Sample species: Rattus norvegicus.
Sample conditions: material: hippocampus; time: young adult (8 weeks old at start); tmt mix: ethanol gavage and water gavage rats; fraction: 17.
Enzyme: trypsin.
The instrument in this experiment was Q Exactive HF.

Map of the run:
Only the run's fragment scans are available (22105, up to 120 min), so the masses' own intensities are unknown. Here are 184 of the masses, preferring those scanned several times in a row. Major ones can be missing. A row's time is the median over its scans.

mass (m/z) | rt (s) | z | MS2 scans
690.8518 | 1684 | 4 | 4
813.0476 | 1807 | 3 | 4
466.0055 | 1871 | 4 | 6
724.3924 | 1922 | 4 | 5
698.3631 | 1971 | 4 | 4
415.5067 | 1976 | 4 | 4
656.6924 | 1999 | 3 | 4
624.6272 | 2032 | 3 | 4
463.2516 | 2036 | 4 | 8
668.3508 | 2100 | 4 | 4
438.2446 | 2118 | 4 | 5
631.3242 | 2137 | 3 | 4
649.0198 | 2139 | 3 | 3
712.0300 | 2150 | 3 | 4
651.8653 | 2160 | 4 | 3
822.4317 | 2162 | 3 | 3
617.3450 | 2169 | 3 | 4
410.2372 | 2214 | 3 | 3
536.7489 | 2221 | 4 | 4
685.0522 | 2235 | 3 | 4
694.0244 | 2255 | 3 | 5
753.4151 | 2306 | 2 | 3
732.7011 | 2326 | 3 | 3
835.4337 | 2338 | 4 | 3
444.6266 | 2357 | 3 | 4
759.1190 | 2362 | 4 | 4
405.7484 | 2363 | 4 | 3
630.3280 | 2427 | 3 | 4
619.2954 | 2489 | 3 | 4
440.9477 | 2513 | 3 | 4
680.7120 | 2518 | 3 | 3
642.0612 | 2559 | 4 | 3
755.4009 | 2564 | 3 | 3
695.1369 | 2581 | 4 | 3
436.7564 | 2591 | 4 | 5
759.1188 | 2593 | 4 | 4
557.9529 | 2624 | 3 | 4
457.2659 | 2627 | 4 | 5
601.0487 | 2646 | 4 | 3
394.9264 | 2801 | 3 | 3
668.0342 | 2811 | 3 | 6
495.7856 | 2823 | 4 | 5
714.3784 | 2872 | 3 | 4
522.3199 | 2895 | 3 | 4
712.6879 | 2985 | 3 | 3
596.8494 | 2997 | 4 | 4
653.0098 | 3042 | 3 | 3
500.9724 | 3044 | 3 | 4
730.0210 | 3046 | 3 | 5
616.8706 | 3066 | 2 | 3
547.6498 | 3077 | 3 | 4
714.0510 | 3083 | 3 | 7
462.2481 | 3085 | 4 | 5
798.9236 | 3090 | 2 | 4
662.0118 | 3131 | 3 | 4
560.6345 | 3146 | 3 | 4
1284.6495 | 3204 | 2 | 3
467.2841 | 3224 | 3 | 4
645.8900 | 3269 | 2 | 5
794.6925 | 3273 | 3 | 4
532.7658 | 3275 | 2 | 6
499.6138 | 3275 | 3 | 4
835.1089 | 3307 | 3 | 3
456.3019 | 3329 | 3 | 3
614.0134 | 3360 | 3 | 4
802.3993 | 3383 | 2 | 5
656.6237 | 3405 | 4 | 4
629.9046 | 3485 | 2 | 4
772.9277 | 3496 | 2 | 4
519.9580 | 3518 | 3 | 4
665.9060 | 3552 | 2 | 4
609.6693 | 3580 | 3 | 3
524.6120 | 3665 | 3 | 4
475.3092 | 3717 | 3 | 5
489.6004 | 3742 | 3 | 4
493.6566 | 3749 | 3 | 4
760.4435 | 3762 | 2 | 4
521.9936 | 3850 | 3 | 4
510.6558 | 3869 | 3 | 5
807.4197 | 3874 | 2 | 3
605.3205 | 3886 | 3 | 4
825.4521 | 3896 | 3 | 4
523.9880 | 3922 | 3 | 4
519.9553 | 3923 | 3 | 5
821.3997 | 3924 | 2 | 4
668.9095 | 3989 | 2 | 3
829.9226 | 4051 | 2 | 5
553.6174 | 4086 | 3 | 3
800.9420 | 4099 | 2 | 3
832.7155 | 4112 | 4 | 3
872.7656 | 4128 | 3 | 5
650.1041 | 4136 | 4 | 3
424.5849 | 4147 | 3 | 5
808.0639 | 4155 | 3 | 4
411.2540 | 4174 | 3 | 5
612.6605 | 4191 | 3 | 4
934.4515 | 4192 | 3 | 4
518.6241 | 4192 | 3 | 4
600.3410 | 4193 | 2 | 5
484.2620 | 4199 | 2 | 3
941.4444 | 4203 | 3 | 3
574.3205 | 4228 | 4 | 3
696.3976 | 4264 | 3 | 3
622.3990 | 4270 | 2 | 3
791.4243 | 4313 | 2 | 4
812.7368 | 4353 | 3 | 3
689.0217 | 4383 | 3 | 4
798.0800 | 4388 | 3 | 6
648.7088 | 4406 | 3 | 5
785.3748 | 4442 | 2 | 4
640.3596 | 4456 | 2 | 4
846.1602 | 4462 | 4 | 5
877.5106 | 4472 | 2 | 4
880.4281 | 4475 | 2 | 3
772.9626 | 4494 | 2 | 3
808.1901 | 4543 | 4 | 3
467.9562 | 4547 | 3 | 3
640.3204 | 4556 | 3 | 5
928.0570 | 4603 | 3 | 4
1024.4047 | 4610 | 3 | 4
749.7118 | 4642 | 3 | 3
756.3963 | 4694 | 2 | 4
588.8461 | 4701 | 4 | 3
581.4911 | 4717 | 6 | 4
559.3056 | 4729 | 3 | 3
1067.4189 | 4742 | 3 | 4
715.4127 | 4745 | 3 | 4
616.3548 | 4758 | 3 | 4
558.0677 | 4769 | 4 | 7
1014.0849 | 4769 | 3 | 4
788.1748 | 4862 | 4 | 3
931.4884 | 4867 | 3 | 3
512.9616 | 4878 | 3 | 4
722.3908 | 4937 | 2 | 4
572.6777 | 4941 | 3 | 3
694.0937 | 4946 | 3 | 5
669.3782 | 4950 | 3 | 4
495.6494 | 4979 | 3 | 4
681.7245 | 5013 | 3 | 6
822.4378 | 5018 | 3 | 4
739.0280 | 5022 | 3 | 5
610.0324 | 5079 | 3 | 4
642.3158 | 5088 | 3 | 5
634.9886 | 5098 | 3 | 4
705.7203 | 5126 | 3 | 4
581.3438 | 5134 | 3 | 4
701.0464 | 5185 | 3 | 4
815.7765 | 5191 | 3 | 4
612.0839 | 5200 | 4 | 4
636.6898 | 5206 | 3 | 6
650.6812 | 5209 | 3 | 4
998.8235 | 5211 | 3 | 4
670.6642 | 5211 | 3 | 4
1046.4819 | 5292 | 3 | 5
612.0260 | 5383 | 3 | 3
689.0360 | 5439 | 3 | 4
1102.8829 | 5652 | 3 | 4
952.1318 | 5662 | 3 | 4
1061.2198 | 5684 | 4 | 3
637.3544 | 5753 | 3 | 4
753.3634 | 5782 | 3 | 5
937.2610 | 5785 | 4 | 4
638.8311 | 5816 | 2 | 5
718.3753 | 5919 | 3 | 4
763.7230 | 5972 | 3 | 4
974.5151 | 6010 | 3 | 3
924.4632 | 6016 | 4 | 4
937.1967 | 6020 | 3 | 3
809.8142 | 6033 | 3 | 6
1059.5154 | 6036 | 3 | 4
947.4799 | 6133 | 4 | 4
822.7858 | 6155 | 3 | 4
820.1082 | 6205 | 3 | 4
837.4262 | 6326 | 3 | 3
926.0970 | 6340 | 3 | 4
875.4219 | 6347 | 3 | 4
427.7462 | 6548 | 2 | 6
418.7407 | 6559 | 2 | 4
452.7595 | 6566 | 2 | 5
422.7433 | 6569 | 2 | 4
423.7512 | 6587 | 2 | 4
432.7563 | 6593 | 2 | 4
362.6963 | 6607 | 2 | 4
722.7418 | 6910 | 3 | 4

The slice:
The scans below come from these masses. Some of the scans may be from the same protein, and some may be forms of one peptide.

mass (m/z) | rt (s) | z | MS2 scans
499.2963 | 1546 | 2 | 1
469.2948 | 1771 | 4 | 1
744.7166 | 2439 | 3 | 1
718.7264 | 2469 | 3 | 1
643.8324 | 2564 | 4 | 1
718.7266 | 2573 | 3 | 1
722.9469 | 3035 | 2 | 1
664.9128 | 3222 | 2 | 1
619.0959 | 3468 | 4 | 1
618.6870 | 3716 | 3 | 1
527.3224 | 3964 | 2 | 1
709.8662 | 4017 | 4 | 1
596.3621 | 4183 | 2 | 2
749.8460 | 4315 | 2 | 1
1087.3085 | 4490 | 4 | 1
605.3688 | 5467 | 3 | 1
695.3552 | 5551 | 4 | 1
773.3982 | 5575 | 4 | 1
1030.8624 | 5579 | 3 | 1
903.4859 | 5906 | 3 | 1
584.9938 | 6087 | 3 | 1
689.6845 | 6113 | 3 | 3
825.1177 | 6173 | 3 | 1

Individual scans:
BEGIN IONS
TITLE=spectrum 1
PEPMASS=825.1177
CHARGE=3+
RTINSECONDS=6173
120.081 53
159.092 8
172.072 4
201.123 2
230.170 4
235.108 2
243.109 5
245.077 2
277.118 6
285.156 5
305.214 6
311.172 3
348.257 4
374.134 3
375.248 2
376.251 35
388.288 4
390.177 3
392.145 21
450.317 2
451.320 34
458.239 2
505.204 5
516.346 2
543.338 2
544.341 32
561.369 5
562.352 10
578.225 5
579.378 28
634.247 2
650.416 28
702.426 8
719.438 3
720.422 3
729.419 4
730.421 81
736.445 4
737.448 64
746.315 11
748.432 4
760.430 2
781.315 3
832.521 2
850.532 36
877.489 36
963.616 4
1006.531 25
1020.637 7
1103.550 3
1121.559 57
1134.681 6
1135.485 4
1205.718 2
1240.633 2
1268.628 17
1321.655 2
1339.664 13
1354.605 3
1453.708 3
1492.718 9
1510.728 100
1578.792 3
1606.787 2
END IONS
Interpreted peaks: b11 (1510.73), b4 (730.42), y4 (737.45), b7 (1121.56), immonium F (120.08), b5 (877.49), y5 (850.53), b1 (376.25), y1 (451.32), b3 (544.34), y2 (579.38), y3 (650.42), b6 (1006.53), FED internal (392.15), b8 (1268.63), b9 (1339.66), PAWFED internal (746.32), y2-NH3 (562.35), b11-H2O (1492.72), a4 (702.43), immonium W (159.09), y7 (1020.64), FE internal (277.12), intact tag (305.21), y8 (1134.68), WFED internal (578.23), y2-H2O (561.37), ANG internal (243.11), NGL internal (285.16), NG internal (172.07), y6 (963.62), a1 (348.26), FANG internal (390.18), FED-H2O internal (374.13), b10 (1453.71), y4-NH3 (720.42), b7-H2O (1103.55), y4-H2O (719.44), a8 (1240.63), b12-NH3 (1606.79), y9 (1205.72), b9-H2O (1321.66), ED internal (245.08), LS internal (201.12), y5-H2O (832.52), a3 (516.35)
Sequence: [+304.2071]-APAWFEDFANGLLSAQK[+304.2071] 99%
Protein: Transmembrane protein 94 (Tmem94, A0A8I6AA40)

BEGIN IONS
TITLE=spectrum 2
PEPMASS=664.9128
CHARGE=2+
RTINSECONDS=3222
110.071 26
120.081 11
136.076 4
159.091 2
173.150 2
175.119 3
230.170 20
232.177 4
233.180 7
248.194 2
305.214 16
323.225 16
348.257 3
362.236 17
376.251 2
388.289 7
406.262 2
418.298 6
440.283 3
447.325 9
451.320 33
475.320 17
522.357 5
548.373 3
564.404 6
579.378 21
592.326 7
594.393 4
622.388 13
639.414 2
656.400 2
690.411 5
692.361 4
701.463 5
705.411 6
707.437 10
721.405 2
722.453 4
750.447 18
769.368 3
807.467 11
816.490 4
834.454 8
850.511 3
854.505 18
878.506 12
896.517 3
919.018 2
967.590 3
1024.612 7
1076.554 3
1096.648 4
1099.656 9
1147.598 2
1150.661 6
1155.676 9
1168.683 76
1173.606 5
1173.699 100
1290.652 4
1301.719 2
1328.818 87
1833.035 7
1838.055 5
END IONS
Interpreted peaks: prec (1328.82), y1 (451.32), y3 (579.38), y5 (854.51), b4 (750.45), b2 (475.32), b1 (362.24), intact tag (305.21), b3 (622.39), b6 (878.51), b5 (807.47), immonium F (120.08), y4 (707.44), a2 (447.33), y4-NH3 (690.41), y2 (522.36), a3 (594.39), a4 (722.45), y6 (967.59), a6 (850.51), prec-NH3++ (656.40)
Sequence: [+304.2071]-GIFQGAK[+304.2071] 99%
Protein: E3 ubiquitin-protein ligase MIB2 (Mib2, Q68LP1)

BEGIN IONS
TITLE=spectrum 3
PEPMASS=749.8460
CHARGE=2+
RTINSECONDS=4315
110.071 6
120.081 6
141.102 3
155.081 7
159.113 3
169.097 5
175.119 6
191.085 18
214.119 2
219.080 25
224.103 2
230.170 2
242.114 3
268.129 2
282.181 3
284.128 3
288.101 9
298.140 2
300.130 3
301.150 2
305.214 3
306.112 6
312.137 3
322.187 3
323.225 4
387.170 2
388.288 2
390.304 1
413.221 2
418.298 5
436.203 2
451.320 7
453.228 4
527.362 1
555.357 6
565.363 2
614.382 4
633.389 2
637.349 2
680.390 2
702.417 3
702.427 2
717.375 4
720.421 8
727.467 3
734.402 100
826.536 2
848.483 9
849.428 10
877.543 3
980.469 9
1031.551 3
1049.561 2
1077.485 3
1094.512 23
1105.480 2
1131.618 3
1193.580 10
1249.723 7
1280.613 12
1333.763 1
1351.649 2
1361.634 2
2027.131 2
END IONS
Interpreted peaks: y6 (734.40), b2 (219.08), y9 (1094.51), a2 (191.09), y11 (1280.61), y10 (1193.58), y7 (849.43), b3-H2O (288.10), y8 (980.47), b2-CH4SO (155.08), y1 (175.12), immonium F (120.08), b3 (306.11), PA internal (169.10), y3 (453.23), y6-NH3 (717.38), b3-CH4SO (242.11), PA-CO internal (141.10), PAL internal (282.18), y9-NH3 (1077.49), y2 (322.19), b4-H2O (387.17), y12 (1351.65), y5 (637.35), SVN internal (301.15), PALM internal (413.22), y3-NH3 (436.20), VN internal (214.12)
Sequence: M[+15.9949]ASVNMDPALMFR 99%
Protein: Rap guanine nucleotide exchange factor 2 (Rapgef2, F1M386)

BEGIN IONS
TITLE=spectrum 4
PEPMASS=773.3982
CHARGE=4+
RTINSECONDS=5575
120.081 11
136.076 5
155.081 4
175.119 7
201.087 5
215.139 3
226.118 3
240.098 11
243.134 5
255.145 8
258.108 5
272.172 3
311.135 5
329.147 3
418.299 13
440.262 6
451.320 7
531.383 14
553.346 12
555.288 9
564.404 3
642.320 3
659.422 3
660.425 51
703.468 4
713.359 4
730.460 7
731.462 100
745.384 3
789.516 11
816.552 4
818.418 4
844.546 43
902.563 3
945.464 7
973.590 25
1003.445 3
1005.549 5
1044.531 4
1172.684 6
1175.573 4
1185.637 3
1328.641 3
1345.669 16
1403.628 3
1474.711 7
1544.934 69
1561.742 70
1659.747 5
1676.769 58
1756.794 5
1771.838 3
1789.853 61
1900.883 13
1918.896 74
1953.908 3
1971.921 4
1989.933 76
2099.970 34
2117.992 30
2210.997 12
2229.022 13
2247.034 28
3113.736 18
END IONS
Interpreted peaks: b4 (731.46), y17 (1989.93), y16 (1918.90), y13 (1561.74), y15 (1789.85), y14 (1676.77), b3 (660.43), b5 (844.55), y18-H2O (2099.97), y18 (2117.99), y19 (2247.03), b6 (973.59), y11 (1345.67), b2 (531.38), b1 (418.30), y16-H2O (1900.88), y19-H2O (2229.02), y5 (553.35), EQ-H2O internal (240.10), y2-NH3 (255.15), y1 (175.12), y12 (1474.71), y4 (440.26), b8 (1172.68), EA internal (201.09), IE internal (243.13), EQ internal (258.11), immonium Y (136.08), y14-NH3 (1659.75), y9-NH3 (1005.55), EQA-H2O internal (311.14), y17-H2O (1971.92), a5 (816.55), a4 (703.47), y10 (1185.64), EQA internal (329.15), y2 (272.17), y15-H2O (1771.84), y11-NH3 (1328.64), IE-CO internal (215.14)
Sequence: [+304.2071]-LIEAIEQAELDSEC[+57.0215]YSRPELPAPR 99%
Protein: Phosphatidylinositol 3-kinase regulatory subunit beta (Pik3r2, A6KA00)

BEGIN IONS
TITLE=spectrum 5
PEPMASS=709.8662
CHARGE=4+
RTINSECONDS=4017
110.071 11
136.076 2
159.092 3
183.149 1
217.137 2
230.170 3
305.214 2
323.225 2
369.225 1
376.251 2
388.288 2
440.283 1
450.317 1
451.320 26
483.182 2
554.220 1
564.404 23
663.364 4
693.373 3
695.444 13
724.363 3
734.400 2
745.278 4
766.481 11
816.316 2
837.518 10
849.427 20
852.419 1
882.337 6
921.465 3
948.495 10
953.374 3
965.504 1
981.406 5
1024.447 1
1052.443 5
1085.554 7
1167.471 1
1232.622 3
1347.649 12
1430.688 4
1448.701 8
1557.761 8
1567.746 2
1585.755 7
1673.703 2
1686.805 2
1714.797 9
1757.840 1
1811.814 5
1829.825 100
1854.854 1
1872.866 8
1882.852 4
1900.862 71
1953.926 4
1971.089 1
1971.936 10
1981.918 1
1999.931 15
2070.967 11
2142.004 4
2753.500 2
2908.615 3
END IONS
Interpreted peaks: b14 (1829.83), b15 (1900.86), y1 (451.32), y2 (564.40), b6 (849.43), b16 (1999.93), y3 (695.44), b10 (1347.65), b17 (2070.97), immonium H (110.07), y4 (766.48), a16 (1971.94), y5 (837.52), b7 (948.50), b13 (1714.80), b11 (1448.70), a15 (1872.87), a12 (1557.76), b12 (1585.76), b8 (1085.55), b14-H2O (1811.81), b4 (663.36), b11-H2O (1430.69), b18 (2142.00), b15-H2O (1882.85), b9 (1232.62), intact tag (305.21), b12-H2O (1567.75), b5 (734.40), a13 (1686.81), b1 (376.25), DTHE internal (483.18), b16-H2O (1981.92)
Sequence: [+304.2071]-ATGEADVHFDTHEDAVAAMLK[+304.2071] 99%
Protein: G-rich sequence factor 1 (Grsf1, A0A8I6G4I5)
Likely interfering peptide: [+304.2071]-EGTTPMLQLQPEEPPR, charge 3, m/z 709.71; its peaks: y3 (369.23), b4 (693.37), y6 (724.36), y7 (852.42), b6 (921.47), y8 (965.50)

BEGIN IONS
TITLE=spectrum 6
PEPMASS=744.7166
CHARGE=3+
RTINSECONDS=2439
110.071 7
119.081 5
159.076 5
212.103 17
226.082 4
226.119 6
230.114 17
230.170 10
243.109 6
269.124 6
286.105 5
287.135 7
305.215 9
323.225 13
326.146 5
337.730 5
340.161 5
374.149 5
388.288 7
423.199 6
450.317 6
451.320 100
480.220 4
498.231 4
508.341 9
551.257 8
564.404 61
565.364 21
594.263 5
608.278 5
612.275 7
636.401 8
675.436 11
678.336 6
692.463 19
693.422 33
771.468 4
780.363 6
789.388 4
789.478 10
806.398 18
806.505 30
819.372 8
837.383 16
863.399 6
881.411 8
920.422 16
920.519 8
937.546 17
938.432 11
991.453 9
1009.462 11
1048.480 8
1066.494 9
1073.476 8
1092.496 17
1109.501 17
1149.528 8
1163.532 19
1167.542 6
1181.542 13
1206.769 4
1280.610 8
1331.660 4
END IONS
Interpreted peaks: y1 (451.32), y2 (564.40), y4 (806.51), y3 (692.46), b3-H2O (212.10), b3 (230.11), y5 (937.55), b11 (837.38), b12-H2O (920.42), b12 (938.43), y3-NH3 (675.44), y4-NH3 (789.48), b13 (1066.49), intact tag (305.22), y5-NH3 (920.52), b11-H2O (819.37), b14-H2O (1149.53), b13-H2O (1048.48), b4 (287.14), b9 (612.28), NQ internal (243.11), PQ internal (226.12), b14 (1167.54), b4-H2O (269.12), b6-H2O (423.20), b9-H2O (594.26), GGPQ internal (340.16), b2 (159.08), QMN internal (374.15), PGGGG internal (326.15), b7-H2O (480.22), b7 (498.23)
Sequence: ASAGPGGGGPQTQTQMNQLK[+304.2071] 99%
Protein: Probable ATP-dependent RNA helicase DDX6 (Ddx6, D3ZD73)

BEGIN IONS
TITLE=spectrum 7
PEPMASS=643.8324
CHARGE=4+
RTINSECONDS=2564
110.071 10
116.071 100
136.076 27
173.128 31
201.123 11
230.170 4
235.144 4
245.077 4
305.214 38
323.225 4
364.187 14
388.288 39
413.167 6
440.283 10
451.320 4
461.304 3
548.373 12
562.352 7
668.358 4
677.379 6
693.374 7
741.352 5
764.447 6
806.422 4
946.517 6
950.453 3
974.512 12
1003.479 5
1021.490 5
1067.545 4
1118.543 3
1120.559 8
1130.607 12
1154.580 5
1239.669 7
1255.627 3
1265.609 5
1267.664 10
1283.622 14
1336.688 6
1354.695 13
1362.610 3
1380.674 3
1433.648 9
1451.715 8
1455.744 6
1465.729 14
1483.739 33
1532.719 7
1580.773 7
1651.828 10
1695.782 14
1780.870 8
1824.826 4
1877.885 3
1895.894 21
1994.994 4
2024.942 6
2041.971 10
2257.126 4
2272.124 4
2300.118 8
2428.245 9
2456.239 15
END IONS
Interpreted peaks: y1 (116.07), intact tag (305.21), b10 (1483.74), immonium Y (136.08), b14 (1895.89), b10-H2O (1465.73), b9 (1354.70), y2 (548.37), y6-H2O (974.51), b7 (1130.61), immonium H (110.07), b12 (1651.83), b8 (1267.66), b13 (1780.87), a8 (1239.67), EK[+304.2071] internal (562.35), b15 (2024.94), a10 (1455.74), b9-H2O (1336.69), PAED internal (413.17), DEK[+304.2071] internal (677.38), EDEK[+304.2071] internal (806.42), ED internal (245.08), b14-H2O (1877.89)
Sequence: [+304.2071]-SLYVAEYHSEPAEDEK[+304.2071]P 99%
Protein: Probable ATP-dependent RNA helicase DDX6 (Ddx6, D3ZD73)

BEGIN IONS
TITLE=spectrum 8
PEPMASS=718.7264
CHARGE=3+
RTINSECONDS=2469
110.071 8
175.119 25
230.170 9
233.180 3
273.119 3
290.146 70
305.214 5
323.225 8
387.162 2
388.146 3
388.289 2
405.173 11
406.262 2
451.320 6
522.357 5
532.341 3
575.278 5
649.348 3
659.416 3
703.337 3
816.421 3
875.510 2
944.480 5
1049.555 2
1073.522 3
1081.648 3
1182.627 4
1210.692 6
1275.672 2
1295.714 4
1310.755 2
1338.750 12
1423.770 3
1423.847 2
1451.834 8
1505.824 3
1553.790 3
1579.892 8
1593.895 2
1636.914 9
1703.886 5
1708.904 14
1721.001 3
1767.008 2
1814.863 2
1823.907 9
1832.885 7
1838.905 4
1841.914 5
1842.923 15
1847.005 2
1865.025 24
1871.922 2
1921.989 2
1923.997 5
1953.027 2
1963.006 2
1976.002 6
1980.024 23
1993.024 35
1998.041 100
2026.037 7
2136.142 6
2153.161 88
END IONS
Interpreted peaks: y2 (290.15), y1 (175.12), b11 (1865.03), b6 (1338.75), y3 (405.17), b9 (1636.91), b8 (1579.89), b7 (1451.83), b5 (1210.69), intact tag (305.21), y8 (944.48), y5 (575.28), y7 (816.42), y9 (1073.52), b4 (1081.65), y6 (703.34), b3 (649.35), y2-NH3 (273.12), y10 (1505.82), y3-NH3 (388.15), b10++ (875.51), a7 (1423.85), b1 (406.26), b11-H2O (1847.01), a6 (1310.76), y3-H2O (387.16)
Sequence: [+304.2071]-TNEK[+304.2071]EQLQGLN[+0.9840]DR 99%
Protein: Alpha-internexin (Ina, P23565)

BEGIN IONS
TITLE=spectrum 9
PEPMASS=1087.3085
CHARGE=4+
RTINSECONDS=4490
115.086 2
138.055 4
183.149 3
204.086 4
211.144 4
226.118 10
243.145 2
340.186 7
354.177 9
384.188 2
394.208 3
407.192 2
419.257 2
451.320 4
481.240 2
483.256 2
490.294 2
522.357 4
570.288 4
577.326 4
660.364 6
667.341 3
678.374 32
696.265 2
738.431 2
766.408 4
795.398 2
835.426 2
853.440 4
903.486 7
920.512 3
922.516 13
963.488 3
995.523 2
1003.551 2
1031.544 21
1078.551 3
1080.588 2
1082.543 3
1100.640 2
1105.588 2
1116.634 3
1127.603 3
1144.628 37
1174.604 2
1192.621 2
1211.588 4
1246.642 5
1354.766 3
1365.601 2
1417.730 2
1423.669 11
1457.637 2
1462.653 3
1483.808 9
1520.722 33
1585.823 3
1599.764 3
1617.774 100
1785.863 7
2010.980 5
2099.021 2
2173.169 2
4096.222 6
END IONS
Interpreted peaks: y12 (1617.77), b8 (1144.63), y11 (1520.72), b4 (678.37), b7 (1031.54), y6 (922.52), y10 (1423.67), PQ internal (226.12), b11 (1483.81), PQQ internal (354.18), b6 (903.49), y14 (1785.86), PLE internal (340.19), b4-H2O (660.36), y16 (2010.98), y8 (1211.59), y2 (522.36), b3 (577.33), y1 (451.32), PTGQVS internal (570.29), LP internal (211.14), b8-NH3 (1127.60), y7 (1082.54), LP-CO internal (183.15), y12-H2O (1599.76), PQPA internal (394.21), b10 (1354.77), a8 (1116.63), b2 (490.29), y4 (738.43), PTGQ internal (384.19), PPPDEC[+57.0215] internal (696.27), a7 (1003.55), PTGQV internal (483.26), PPPD internal (407.19), b1 (419.26)
Sequence: [+304.2071]-NASTPQQLPLEPVSPTGQVSPQPAPPPDEC[+57.0215]PSSEAK[+304.2071] 99%
Protein: MAP7 domain-containing protein 1 (Map7d1, A0A8I5ZM56)

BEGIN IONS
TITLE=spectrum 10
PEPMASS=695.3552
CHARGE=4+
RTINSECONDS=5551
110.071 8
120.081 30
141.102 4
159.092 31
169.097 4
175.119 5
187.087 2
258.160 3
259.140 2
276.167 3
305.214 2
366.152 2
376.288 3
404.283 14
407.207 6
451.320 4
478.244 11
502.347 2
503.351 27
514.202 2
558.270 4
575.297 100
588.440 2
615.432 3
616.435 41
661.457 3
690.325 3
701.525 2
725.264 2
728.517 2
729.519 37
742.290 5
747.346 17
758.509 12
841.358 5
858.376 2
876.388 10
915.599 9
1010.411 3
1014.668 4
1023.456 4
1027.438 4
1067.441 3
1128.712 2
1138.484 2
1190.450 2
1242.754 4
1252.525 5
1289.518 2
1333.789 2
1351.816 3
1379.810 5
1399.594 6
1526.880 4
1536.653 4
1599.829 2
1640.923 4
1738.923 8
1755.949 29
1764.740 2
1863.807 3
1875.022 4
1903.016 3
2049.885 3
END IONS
Interpreted peaks: y5 (575.30), b3 (616.44), b4 (729.52), immonium W (159.09), immonium F (120.08), b12 (1755.95), b2 (503.35), y7 (747.35), b1 (404.28), y4 (478.24), y8 (876.39), b5 (915.60), immonium H (110.07), b12-NH3 (1738.92), y3 (407.21), y12 (1399.59), y11 (1252.53), y1 (175.12), b9 (1379.81), b6 (1014.67), y13 (1536.65), PA internal (169.10), b8 (1242.75), b10 (1526.88), b11 (1640.92), a13 (1875.02), y9 (1023.46), y5-NH3 (558.27), PA-CO internal (141.10), a9 (1351.82), y16 (1863.81), a1 (376.29), b13 (1903.02), y2 (276.17), y17 (2049.89), y6 (690.33), NNH internal (366.15), HFND internal (514.20), y15 (1764.74), y10 (1138.48), intact tag (305.21), a3 (588.44), y2-NH3 (259.14), b7 (1128.71), a4 (701.53), y8-H2O (858.38)
Sequence: [+304.2071]-VVLLWVNNHFNDFEGDPAMTR 99%
Protein: Rap guanine nucleotide exchange factor 2 (Rapgef2, F1M386)

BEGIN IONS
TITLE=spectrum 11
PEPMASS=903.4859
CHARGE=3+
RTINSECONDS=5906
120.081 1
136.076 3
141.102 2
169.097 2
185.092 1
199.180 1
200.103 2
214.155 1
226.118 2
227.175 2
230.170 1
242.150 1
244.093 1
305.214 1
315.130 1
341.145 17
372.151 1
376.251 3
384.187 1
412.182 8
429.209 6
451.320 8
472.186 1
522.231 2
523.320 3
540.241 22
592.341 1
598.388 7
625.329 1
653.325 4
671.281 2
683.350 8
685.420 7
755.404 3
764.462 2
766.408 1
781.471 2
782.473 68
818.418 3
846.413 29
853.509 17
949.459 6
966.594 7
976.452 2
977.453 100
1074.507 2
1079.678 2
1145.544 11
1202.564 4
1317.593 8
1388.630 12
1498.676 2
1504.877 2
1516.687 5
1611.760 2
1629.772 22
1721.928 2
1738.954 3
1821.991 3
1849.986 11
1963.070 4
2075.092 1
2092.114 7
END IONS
Interpreted peaks: b5 (977.45), y4 (782.47), b4 (846.41), b12 (1629.77), PAGDAQ internal (540.24), y5 (853.51), PAGD internal (341.15), b10 (1388.63), b7 (1145.54), b9 (1317.59), y1 (451.32), PAGDA internal (412.18), b3 (683.35), y3 (685.42), y2 (598.39), y6 (966.59), a5 (949.46), b11 (1516.69), b8 (1202.56), a4 (818.42), b1 (376.25), b2 (523.32), immonium Y (136.08), y7 (1079.68), y4-H2O (764.46), b6 (1074.51), PAG internal (226.12), PA internal (169.10), AQ internal (200.10), b12-H2O (1611.76), LL internal (227.18), b11-H2O (1498.68), PA-CO internal (141.10), intact tag (305.21), QL internal (242.15), immonium F (120.08), GDAQ internal (372.15), LL-CO internal (199.18), QL-CO internal (214.16), DAQ internal (315.13), PS internal (185.09), AGD internal (244.09)
Sequence: [+304.2071]-AFC[+57.0215]YMPAGDAQLLLAPSFK[+304.2071] 99%
Protein: Leucine-rich repeat LGI family, member 3 (Lgi3, D3ZN61)

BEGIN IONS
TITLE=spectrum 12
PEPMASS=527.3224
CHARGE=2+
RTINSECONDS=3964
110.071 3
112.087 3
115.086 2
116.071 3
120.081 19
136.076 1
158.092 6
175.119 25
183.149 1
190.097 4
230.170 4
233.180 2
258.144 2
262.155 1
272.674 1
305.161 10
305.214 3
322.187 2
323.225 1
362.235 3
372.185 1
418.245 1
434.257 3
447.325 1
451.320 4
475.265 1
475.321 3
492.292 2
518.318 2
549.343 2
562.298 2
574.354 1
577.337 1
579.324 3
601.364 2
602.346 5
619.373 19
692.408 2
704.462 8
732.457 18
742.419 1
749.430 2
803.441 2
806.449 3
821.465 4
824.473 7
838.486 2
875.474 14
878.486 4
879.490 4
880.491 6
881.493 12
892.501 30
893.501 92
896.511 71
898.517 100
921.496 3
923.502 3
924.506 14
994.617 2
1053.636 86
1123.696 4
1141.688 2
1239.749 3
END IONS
Interpreted peaks: prec (1053.64), y1 (175.12), b4 (619.37), immonium F (120.08), b5 (732.46), y2-NH3 (305.16), a5 (704.46), y1-NH3 (158.09), b1 (362.24), y5 (579.32), immonium R-NH3 (112.09), intact tag (305.21), b2 (475.32), y2 (322.19), y4 (492.29), prec-H2O++ (518.32), y5-NH3 (562.30), y6 (692.41), b4-H2O (601.36), a2 (447.33), y3-NH3 (418.25), y4-NH3 (475.27)
Sequence: [+304.2071]-GLSGLFR 99%
Protein: Tripartite motif-containing protein 46 (Trim46, A0A0G2JXN2)

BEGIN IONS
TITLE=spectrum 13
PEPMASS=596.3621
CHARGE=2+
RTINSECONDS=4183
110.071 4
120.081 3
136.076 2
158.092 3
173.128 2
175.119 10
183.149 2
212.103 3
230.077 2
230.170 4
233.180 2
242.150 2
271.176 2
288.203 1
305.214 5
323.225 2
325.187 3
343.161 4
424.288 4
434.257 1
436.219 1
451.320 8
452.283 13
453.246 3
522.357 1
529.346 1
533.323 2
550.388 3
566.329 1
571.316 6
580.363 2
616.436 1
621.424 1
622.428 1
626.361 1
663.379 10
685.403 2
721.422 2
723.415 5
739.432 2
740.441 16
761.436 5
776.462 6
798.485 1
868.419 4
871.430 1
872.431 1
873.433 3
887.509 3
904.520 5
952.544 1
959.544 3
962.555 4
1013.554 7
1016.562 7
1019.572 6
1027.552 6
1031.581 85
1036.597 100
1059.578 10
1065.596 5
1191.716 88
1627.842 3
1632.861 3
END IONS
Interpreted peaks: prec (1191.72), y6 (740.44), b1 (452.28), b3 (663.38), y1 (175.12), b4 (776.46), intact tag (305.21), y6-NH3 (723.42), b5 (904.52), a1 (424.29), immonium F (120.08), y1-NH3 (158.09), y2-NH3 (271.18), y4 (529.35), y5-NH3 (626.36), y2 (288.20)
Sequence: [+304.2071]-FPNLQLR 99%
Protein: Pumilio RNA-binding family member 2 (Pum2, A0A0G2K8F9)

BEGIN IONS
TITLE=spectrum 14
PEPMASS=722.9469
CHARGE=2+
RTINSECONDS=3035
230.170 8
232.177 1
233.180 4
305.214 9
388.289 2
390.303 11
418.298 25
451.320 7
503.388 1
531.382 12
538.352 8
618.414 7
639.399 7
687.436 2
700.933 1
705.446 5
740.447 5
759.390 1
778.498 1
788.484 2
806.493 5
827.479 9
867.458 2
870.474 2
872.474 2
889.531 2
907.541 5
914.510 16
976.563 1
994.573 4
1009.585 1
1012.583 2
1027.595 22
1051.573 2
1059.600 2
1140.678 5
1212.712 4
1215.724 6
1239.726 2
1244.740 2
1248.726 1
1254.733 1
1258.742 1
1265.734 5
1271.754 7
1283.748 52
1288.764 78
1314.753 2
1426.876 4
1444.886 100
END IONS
Interpreted peaks: prec (1444.89), b1 (418.30), y7 (1027.60), y6 (914.51), b2 (531.38), a1 (390.30), y5 (827.48), intact tag (305.21), y2 (538.35), y3 (639.40), b3 (618.41), y1 (451.32), y4 (740.45), b5 (806.49), b4 (705.45), b6 (907.54), b7 (994.57), b6-H2O (889.53), b5-H2O (788.48), b4-H2O (687.44), b7-H2O (976.56), y7-H2O (1009.59), a2 (503.39), a5 (778.50)
Sequence: [+304.2071]-ILSSTTSK[+304.2071] 99%
Protein: Alpha-internexin (Ina, P23565)

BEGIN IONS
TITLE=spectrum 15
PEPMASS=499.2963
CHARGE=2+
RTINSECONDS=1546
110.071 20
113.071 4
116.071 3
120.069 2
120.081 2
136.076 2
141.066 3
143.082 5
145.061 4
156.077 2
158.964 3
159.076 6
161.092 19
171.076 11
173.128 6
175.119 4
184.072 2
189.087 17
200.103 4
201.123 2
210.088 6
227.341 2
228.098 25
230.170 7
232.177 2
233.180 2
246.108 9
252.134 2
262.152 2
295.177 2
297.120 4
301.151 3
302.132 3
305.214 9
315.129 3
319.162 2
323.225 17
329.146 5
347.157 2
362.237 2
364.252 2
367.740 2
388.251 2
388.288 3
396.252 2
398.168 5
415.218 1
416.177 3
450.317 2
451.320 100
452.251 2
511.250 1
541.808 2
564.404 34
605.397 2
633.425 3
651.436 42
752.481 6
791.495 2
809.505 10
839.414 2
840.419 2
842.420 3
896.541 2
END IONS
Interpreted peaks: y1 (451.32), y3 (651.44), y2 (564.40), b3-H2O (228.10), a2 (161.09), b2 (189.09), b2-H2O (171.08), y5 (809.51), b3 (246.11), intact tag (305.21), GT internal (159.08), SI-CO internal (173.13), y4 (752.48), b4-H2O (329.15), SG internal (145.06), b5-H2O (416.18), GT-H2O internal (141.07), y3-H2O (633.43), y5-H2O (791.50), y5-H2O++ (396.25), b4 (347.16), SI internal (201.12), y6 (896.54), a4 (319.16), y4-H2O++ (367.74)
Sequence: TSGTSIK[+304.2071] 50% or TSGTSLK[+304.2071] 50%
The sequence fits with Ile and with Leu.
Protein: Tether containing UBX domain for GLUT4 (Aspscr1, A6HLH6)

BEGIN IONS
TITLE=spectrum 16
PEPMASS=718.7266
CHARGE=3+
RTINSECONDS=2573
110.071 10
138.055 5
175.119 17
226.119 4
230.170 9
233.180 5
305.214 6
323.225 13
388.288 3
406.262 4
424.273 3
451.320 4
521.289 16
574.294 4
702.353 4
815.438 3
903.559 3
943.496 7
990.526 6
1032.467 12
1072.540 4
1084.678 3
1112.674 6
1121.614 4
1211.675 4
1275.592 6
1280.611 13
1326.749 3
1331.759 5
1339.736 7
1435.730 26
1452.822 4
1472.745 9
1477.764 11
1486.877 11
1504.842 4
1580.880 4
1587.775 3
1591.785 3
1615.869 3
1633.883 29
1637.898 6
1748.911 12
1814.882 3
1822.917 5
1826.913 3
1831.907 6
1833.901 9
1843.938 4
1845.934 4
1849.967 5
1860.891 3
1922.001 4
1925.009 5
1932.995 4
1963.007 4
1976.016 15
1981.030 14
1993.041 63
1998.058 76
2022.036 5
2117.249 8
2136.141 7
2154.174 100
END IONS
Interpreted peaks: prec (2154.17), y11 (1633.88), y1 (175.12), b2 (521.29), y12 (1748.91), y8 (943.50), b6 (1339.74), intact tag (305.21), b12++ (990.53), b9 (1637.90), y5 (574.29), b1 (406.26), b5 (1211.68), y10 (1504.84), b7 (1452.82), y6 (702.35), y9 (1072.54), b8 (1580.88), y7 (815.44), y11-H2O (1615.87)
Sequence: [+304.2071]-TN[+0.9840]EK[+304.2071]EQLQGLNDR 99%
Protein: Alpha-internexin (Ina, P23565)

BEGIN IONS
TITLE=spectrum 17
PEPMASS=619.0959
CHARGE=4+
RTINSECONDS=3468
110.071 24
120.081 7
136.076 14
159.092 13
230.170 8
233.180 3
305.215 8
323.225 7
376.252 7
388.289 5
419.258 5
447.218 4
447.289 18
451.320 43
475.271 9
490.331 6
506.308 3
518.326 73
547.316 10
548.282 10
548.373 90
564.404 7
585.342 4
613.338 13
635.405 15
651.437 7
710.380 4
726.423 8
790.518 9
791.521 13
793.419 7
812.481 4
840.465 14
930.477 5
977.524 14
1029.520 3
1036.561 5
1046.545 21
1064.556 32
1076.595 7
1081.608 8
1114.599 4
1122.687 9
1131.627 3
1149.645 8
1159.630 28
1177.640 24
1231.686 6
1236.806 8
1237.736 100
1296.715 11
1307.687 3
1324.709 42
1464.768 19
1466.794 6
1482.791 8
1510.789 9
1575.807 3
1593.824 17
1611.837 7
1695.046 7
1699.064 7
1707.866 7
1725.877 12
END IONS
Interpreted peaks: y2 (548.37), y1 (451.32), b10 (1324.71), b8 (1064.56), b9-H2O (1159.63), immonium H (110.07), b9 (1177.64), b8-H2O (1046.55), b12-H2O (1593.82), y3 (635.41), b7 (977.52), b6 (840.47), immonium W (159.09), b4 (613.34), b13 (1725.88), a10 (1296.72), b11 (1510.79), a9 (1149.65), intact tag (305.22), a11 (1482.79), b5 (726.42), immonium F (120.08), b13-H2O (1707.87), b12 (1611.84), a8 (1036.56), b2 (419.26), a4 (585.34), b10-NH3 (1307.69)
Sequence: [+304.2071]-GGGHINHSIFWTNLSPK[+304.2071] 99%
Protein: Superoxide dismutase [Mn], mitochondrial (Sod2, P07895)

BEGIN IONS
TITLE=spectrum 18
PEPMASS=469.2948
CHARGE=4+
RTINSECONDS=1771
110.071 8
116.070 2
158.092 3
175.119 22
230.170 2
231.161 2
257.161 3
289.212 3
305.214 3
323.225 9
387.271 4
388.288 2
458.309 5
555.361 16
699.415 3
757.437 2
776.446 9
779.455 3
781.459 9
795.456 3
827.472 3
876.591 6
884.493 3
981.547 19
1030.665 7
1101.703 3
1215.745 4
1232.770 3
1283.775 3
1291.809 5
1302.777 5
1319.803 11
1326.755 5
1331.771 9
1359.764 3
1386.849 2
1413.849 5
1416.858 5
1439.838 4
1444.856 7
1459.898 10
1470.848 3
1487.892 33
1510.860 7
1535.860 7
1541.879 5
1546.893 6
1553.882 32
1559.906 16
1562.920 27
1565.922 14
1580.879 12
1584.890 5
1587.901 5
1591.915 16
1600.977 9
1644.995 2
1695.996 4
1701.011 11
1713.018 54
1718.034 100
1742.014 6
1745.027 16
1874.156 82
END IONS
Interpreted peaks: prec (1874.16), b10 (1487.89), y1 (175.12), y11 (981.55), y5 (555.36), b8 (1319.80), a10 (1459.90), b11 (1600.98), b4-NH3 (1030.67), b2-NH3 (876.59), y4 (458.31), y12 (1413.85), a8 (1291.81), b8-NH3 (1302.78), b9 (1416.86), b7-NH3 (1215.75), y3 (387.27), y10 (884.49), y1-NH3 (158.09), intact tag (305.21), b7 (1232.77), y9 (827.47), y2-NH3 (257.16), y7 (699.42), b5-NH3 (1101.70), b1++ (231.16)
Sequence: [+304.2071]-RK[+304.2071]PGAGGSPALVR 99%
Protein: MAP7 domain-containing protein 1 (Map7d1, A0A8I5ZM56)

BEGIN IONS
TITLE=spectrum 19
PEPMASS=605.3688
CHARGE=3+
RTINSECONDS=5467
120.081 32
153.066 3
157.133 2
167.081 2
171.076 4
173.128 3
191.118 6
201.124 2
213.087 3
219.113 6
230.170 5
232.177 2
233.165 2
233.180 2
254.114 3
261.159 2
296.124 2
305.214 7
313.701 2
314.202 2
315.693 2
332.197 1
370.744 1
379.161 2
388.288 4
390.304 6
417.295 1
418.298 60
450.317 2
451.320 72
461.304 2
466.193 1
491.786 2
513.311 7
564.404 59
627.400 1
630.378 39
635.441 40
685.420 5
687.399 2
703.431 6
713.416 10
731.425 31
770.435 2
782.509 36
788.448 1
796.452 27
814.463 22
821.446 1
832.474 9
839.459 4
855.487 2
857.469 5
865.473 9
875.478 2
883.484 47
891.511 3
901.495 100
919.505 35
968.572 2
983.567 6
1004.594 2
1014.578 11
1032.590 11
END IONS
Interpreted peaks: b6-H2O (901.50), y1 (451.32), b1 (418.30), y2 (564.40), y3 (635.44), b3 (630.38), y4 (782.51), b6 (919.51), immonium F (120.08), b4 (731.43), b5-H2O (814.46), b7-H2O (1014.58), b7 (1032.59), b4-H2O (713.42), b5 (832.47), intact tag (305.21), a4 (703.43), FA-CO internal (191.12), FA internal (219.11), a1 (390.30), SI-CO internal (173.13), a6 (891.51), PD internal (213.09), IF internal (261.16), IF-CO internal (233.17), a7 (1004.59), SI internal (201.12), IFA internal (332.20)
Sequence: [+304.2071]-LPDTTSIFALK[+304.2071] 99%
Protein: ubiquitinyl hydrolase 1 (Usp11, A0A8L2QN44)

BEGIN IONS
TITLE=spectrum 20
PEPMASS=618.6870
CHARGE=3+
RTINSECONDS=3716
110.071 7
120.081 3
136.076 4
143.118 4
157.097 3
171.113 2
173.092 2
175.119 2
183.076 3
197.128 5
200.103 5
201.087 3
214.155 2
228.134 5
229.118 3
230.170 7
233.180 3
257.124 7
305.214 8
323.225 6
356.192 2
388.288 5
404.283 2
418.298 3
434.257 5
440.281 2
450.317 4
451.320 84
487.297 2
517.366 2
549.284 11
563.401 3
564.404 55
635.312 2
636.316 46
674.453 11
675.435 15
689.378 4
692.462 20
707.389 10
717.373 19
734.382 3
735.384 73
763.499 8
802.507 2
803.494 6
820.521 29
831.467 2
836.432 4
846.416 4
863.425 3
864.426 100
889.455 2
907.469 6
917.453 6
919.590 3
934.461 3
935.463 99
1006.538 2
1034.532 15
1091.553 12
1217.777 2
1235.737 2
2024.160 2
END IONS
Interpreted peaks: b5 (864.43), b6 (935.46), y1 (451.32), b4 (735.38), y2 (564.40), b3 (636.32), y5 (820.52), y3 (692.46), b4-H2O (717.37), y3-NH3 (675.44), b7 (1034.53), b8 (1091.55), b2 (549.28), y3-H2O (674.45), a4 (707.39), intact tag (305.21), y4 (763.50), GAQ internal (257.12), y5-NH3 (803.49), b6-H2O (917.45), a6 (907.47), AQ internal (200.10), b1 (434.26), AVG internal (228.13), AV-CO internal (143.12), a5 (836.43), b5-H2O (846.42), EA internal (201.09), VE internal (229.12), VG internal (157.10), EA-H2O internal (183.08), y6 (919.59), AV internal (171.11), a7 (1006.54), VGAQ internal (356.19), EA-CO internal (173.09)
Sequence: [+304.2071]-EDSVEAVGAQLK[+304.2071] 99%
Protein: Phosphatidylinositol 3-kinase regulatory subunit beta (Pik3r2, A6KA00)

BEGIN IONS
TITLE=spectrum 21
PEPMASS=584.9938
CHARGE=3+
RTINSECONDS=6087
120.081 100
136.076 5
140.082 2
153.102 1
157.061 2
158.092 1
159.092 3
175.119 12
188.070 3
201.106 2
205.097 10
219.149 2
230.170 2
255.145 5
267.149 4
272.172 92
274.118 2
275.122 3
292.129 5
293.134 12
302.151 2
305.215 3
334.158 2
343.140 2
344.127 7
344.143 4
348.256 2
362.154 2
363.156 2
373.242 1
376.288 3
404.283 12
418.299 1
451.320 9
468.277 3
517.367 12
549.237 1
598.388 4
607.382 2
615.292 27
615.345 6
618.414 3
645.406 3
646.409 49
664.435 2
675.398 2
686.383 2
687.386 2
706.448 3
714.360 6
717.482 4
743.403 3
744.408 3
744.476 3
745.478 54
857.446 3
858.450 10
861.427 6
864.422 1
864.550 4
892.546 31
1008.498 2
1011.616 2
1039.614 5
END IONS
Interpreted peaks: immonium F (120.08), y2 (272.17), b4 (745.48), b3 (646.41), b5 (892.55), y5 (615.29), y1 (175.12), b2 (517.37), b1 (404.28), PMD internal (344.13), y7 (861.43), y6 (714.36), y2-NH3 (255.15), b6 (1039.61), a5 (864.55), a4 (717.48), a3 (618.41), intact tag (305.22), a1 (376.29), a6 (1011.62), y8 (1008.50), y1-NH3 (158.09)
Sequence: [+304.2071]-VLEVFFVPMDPR 99%
Protein: ubiquitinyl hydrolase 1 (Usp11, A0A8L2QN44)

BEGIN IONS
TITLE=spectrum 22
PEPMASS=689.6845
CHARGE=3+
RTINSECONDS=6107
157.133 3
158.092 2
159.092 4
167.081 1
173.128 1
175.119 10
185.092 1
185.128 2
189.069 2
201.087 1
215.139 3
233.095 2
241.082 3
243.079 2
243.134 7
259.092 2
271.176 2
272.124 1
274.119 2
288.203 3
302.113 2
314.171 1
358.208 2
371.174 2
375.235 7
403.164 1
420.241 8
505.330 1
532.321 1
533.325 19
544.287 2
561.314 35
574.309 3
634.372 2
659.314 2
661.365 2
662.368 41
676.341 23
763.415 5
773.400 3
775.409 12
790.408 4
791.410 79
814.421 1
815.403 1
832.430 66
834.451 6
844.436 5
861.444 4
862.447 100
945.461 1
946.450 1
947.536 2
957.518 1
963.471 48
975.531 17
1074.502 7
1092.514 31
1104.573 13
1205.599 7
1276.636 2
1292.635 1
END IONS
Interpreted peaks: b5 (862.45), b4 (791.41), y7 (832.43), y8 (963.47), b3 (662.37), y4 (561.31), y9 (1092.51), y5 (676.34), b2 (533.33), b6 (975.53), b7 (1104.57), y6 (775.41), y1 (175.12), b1 (420.24), y9-H2O (1074.50), y10 (1205.60), y3 (375.24), LE internal (243.13), a5 (834.45), b5-H2O (844.44), a4 (763.42), immonium W (159.09), AL-CO internal (157.13), y2 (288.20), LE-CO internal (215.14), EE-H2O internal (241.08), b4-H2O (773.40), AL internal (185.13), DW internal (302.11), EE internal (259.09), MG internal (189.07), a3 (634.37), y11 (1276.64), y1-NH3 (158.09), y3-NH3 (358.21), y4-NH3 (544.29), WS internal (274.12), y2-NH3 (271.18), y5-NH3 (659.31), a6 (947.54), GVD internal (272.12), y7-NH3 (815.40), EA internal (201.09), MGVD internal (403.16), y7-H2O (814.42), EAL internal (314.17), b9 (1292.64), y8-NH3 (946.45), a2 (505.33), b6-H2O (957.52), y8-H2O (945.46)
Sequence: [+304.2071]-DLEEALEMGVDWSLR 99%
Protein: RNA-splicing ligase RtcB homolog (Rtcb, Q6AYT3)

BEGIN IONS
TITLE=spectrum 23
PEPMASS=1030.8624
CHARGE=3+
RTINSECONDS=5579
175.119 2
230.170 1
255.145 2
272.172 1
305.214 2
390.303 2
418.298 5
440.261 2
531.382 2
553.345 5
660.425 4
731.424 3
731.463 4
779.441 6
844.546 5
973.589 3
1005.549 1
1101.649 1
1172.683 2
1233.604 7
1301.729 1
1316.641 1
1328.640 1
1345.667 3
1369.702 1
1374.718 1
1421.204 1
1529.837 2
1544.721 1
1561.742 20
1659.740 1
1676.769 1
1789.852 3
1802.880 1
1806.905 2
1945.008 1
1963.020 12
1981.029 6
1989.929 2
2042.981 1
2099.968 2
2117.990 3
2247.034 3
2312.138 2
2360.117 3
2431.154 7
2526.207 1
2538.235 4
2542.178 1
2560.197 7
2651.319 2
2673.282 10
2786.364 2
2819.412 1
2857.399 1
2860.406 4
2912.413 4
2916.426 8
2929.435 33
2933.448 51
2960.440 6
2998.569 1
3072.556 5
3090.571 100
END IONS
Same neutral mass as scan 4, in a different charge state and at about the same time. Recurring here: scan 4's y5, y11, y13, y14, y15, y17, y18 and y19.
Interpreted peaks: prec (3090.57), y13 (1561.74), y23 (2673.28), y21 (2431.15), y22 (2560.20), y7 (779.44), y5 (553.35), b1 (418.30), b5 (844.55), b19 (2538.24), b4 (731.46), b3 (660.43), y11 (1345.67), y18 (2117.99), y15 (1789.85), y19 (2247.03), b6 (973.59), y20 (2360.12), b2 (531.38), y4 (440.26), y2-NH3 (255.15), b11 (1529.84), y1 (175.12), b8 (1172.68), b20 (2651.32), y18-H2O (2099.97), intact tag (305.21), b17 (2312.14), y17 (1989.93), a1 (390.30), y14-NH3 (1659.74), y11-NH3 (1328.64), b7 (1101.65), y13-NH3 (1544.72), b22 (2819.41), b9 (1301.73), y22-H2O (2542.18), y9-NH3 (1005.55), y2 (272.17), y14 (1676.77)
Sequence: [+304.2071]-LIEAIEQAELDSEC[+57.0215]YSRPELPAPR 99%
Protein: Phosphatidylinositol 3-kinase regulatory subunit beta (Pik3r2, A6KA00)

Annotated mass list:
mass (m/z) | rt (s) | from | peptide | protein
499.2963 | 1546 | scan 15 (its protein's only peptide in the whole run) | TSGTSIK[+304.2071] (I or L uncertain) | Aspscr1 (rests on one peptide)
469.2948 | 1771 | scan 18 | [+304.2071]-RK[+304.2071]PGAGGSPALVR | Map7d1
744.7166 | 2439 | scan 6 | ASAGPGGGGPQTQTQMNQLK[+304.2071] | Ddx6
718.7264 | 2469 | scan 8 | [+304.2071]-TNEK[+304.2071]EQLQGLN[+0.9840]DR | Ina
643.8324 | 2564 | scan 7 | [+304.2071]-SLYVAEYHSEPAEDEK[+304.2071]P | Ddx6
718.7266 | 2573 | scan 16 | [+304.2071]-TN[+0.9840]EK[+304.2071]EQLQGLNDR | Ina
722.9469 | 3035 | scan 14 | [+304.2071]-ILSSTTSK[+304.2071] | Ina
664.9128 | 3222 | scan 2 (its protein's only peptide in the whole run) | [+304.2071]-GIFQGAK[+304.2071] | Mib2 (rests on one peptide)
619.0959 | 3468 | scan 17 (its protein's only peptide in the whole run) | [+304.2071]-GGGHINHSIFWTNLSPK[+304.2071] | Sod2 (rests on one peptide)
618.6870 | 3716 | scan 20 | [+304.2071]-EDSVEAVGAQLK[+304.2071] | Pik3r2
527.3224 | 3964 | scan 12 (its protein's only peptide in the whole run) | [+304.2071]-GLSGLFR | Trim46 (rests on one peptide)
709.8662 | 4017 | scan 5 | [+304.2071]-ATGEADVHFDTHEDAVAAMLK[+304.2071] | Grsf1
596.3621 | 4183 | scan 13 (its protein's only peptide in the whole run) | [+304.2071]-FPNLQLR | Pum2 (rests on one peptide)
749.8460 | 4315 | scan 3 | M[+15.9949]ASVNMDPALMFR | Rapgef2
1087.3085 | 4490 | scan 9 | [+304.2071]-NASTPQQLPLEPVSPTGQVSPQPAPPPDEC[+57.0215]PSSEAK[+304.2071] | Map7d1
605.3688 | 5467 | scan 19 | [+304.2071]-LPDTTSIFALK[+304.2071] | Usp11
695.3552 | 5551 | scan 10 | [+304.2071]-VVLLWVNNHFNDFEGDPAMTR | Rapgef2
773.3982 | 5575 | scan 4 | [+304.2071]-LIEAIEQAELDSEC[+57.0215]YSRPELPAPR | Pik3r2
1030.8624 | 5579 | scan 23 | [+304.2071]-LIEAIEQAELDSEC[+57.0215]YSRPELPAPR | Pik3r2
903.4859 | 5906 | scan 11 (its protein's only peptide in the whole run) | [+304.2071]-AFC[+57.0215]YMPAGDAQLLLAPSFK[+304.2071] | Lgi3 (rests on one peptide)
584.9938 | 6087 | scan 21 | [+304.2071]-VLEVFFVPMDPR | Usp11
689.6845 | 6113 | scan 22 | [+304.2071]-DLEEALEMGVDWSLR | Rtcb
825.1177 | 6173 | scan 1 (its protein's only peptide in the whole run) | [+304.2071]-APAWFEDFANGLLSAQK[+304.2071] | Tmem94 (rests on one peptide)

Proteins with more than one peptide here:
- Scans 3 and 10: 2 peptides of Rap guanine nucleotide exchange factor 2 (Rapgef2, F1M386). These scans cover residues 332-352 and 910-922 of its 1496 residues.
- Scans 4, 20 and 23: 2 peptides of Phosphatidylinositol 3-kinase regulatory subunit beta (Pik3r2, A6KA00). These scans cover residues 131-154 and 430-441 of its 722 residues.
- Scans 6 and 7: 2 peptides of Probable ATP-dependent RNA helicase DDX6 (Ddx6, D3ZD73). These scans cover residues 27-46 and 467-483 of its 483 residues.
- Scans 8, 14 and 16: 2 peptides of Alpha-internexin (Ina, P23565). These scans cover residues 92-104 and 431-438 of its 505 residues.
- Scans 9 and 18: 2 peptides of MAP7 domain-containing protein 1 (Map7d1, A0A8I5ZM56). These scans cover residues 59-94 and 394-406 of its 849 residues.
- Scans 19 and 21: 2 peptides of ubiquitinyl hydrolase 1 (Usp11, A0A8L2QN44). These scans cover residues 456-466 and 938-949 of its 1416 residues.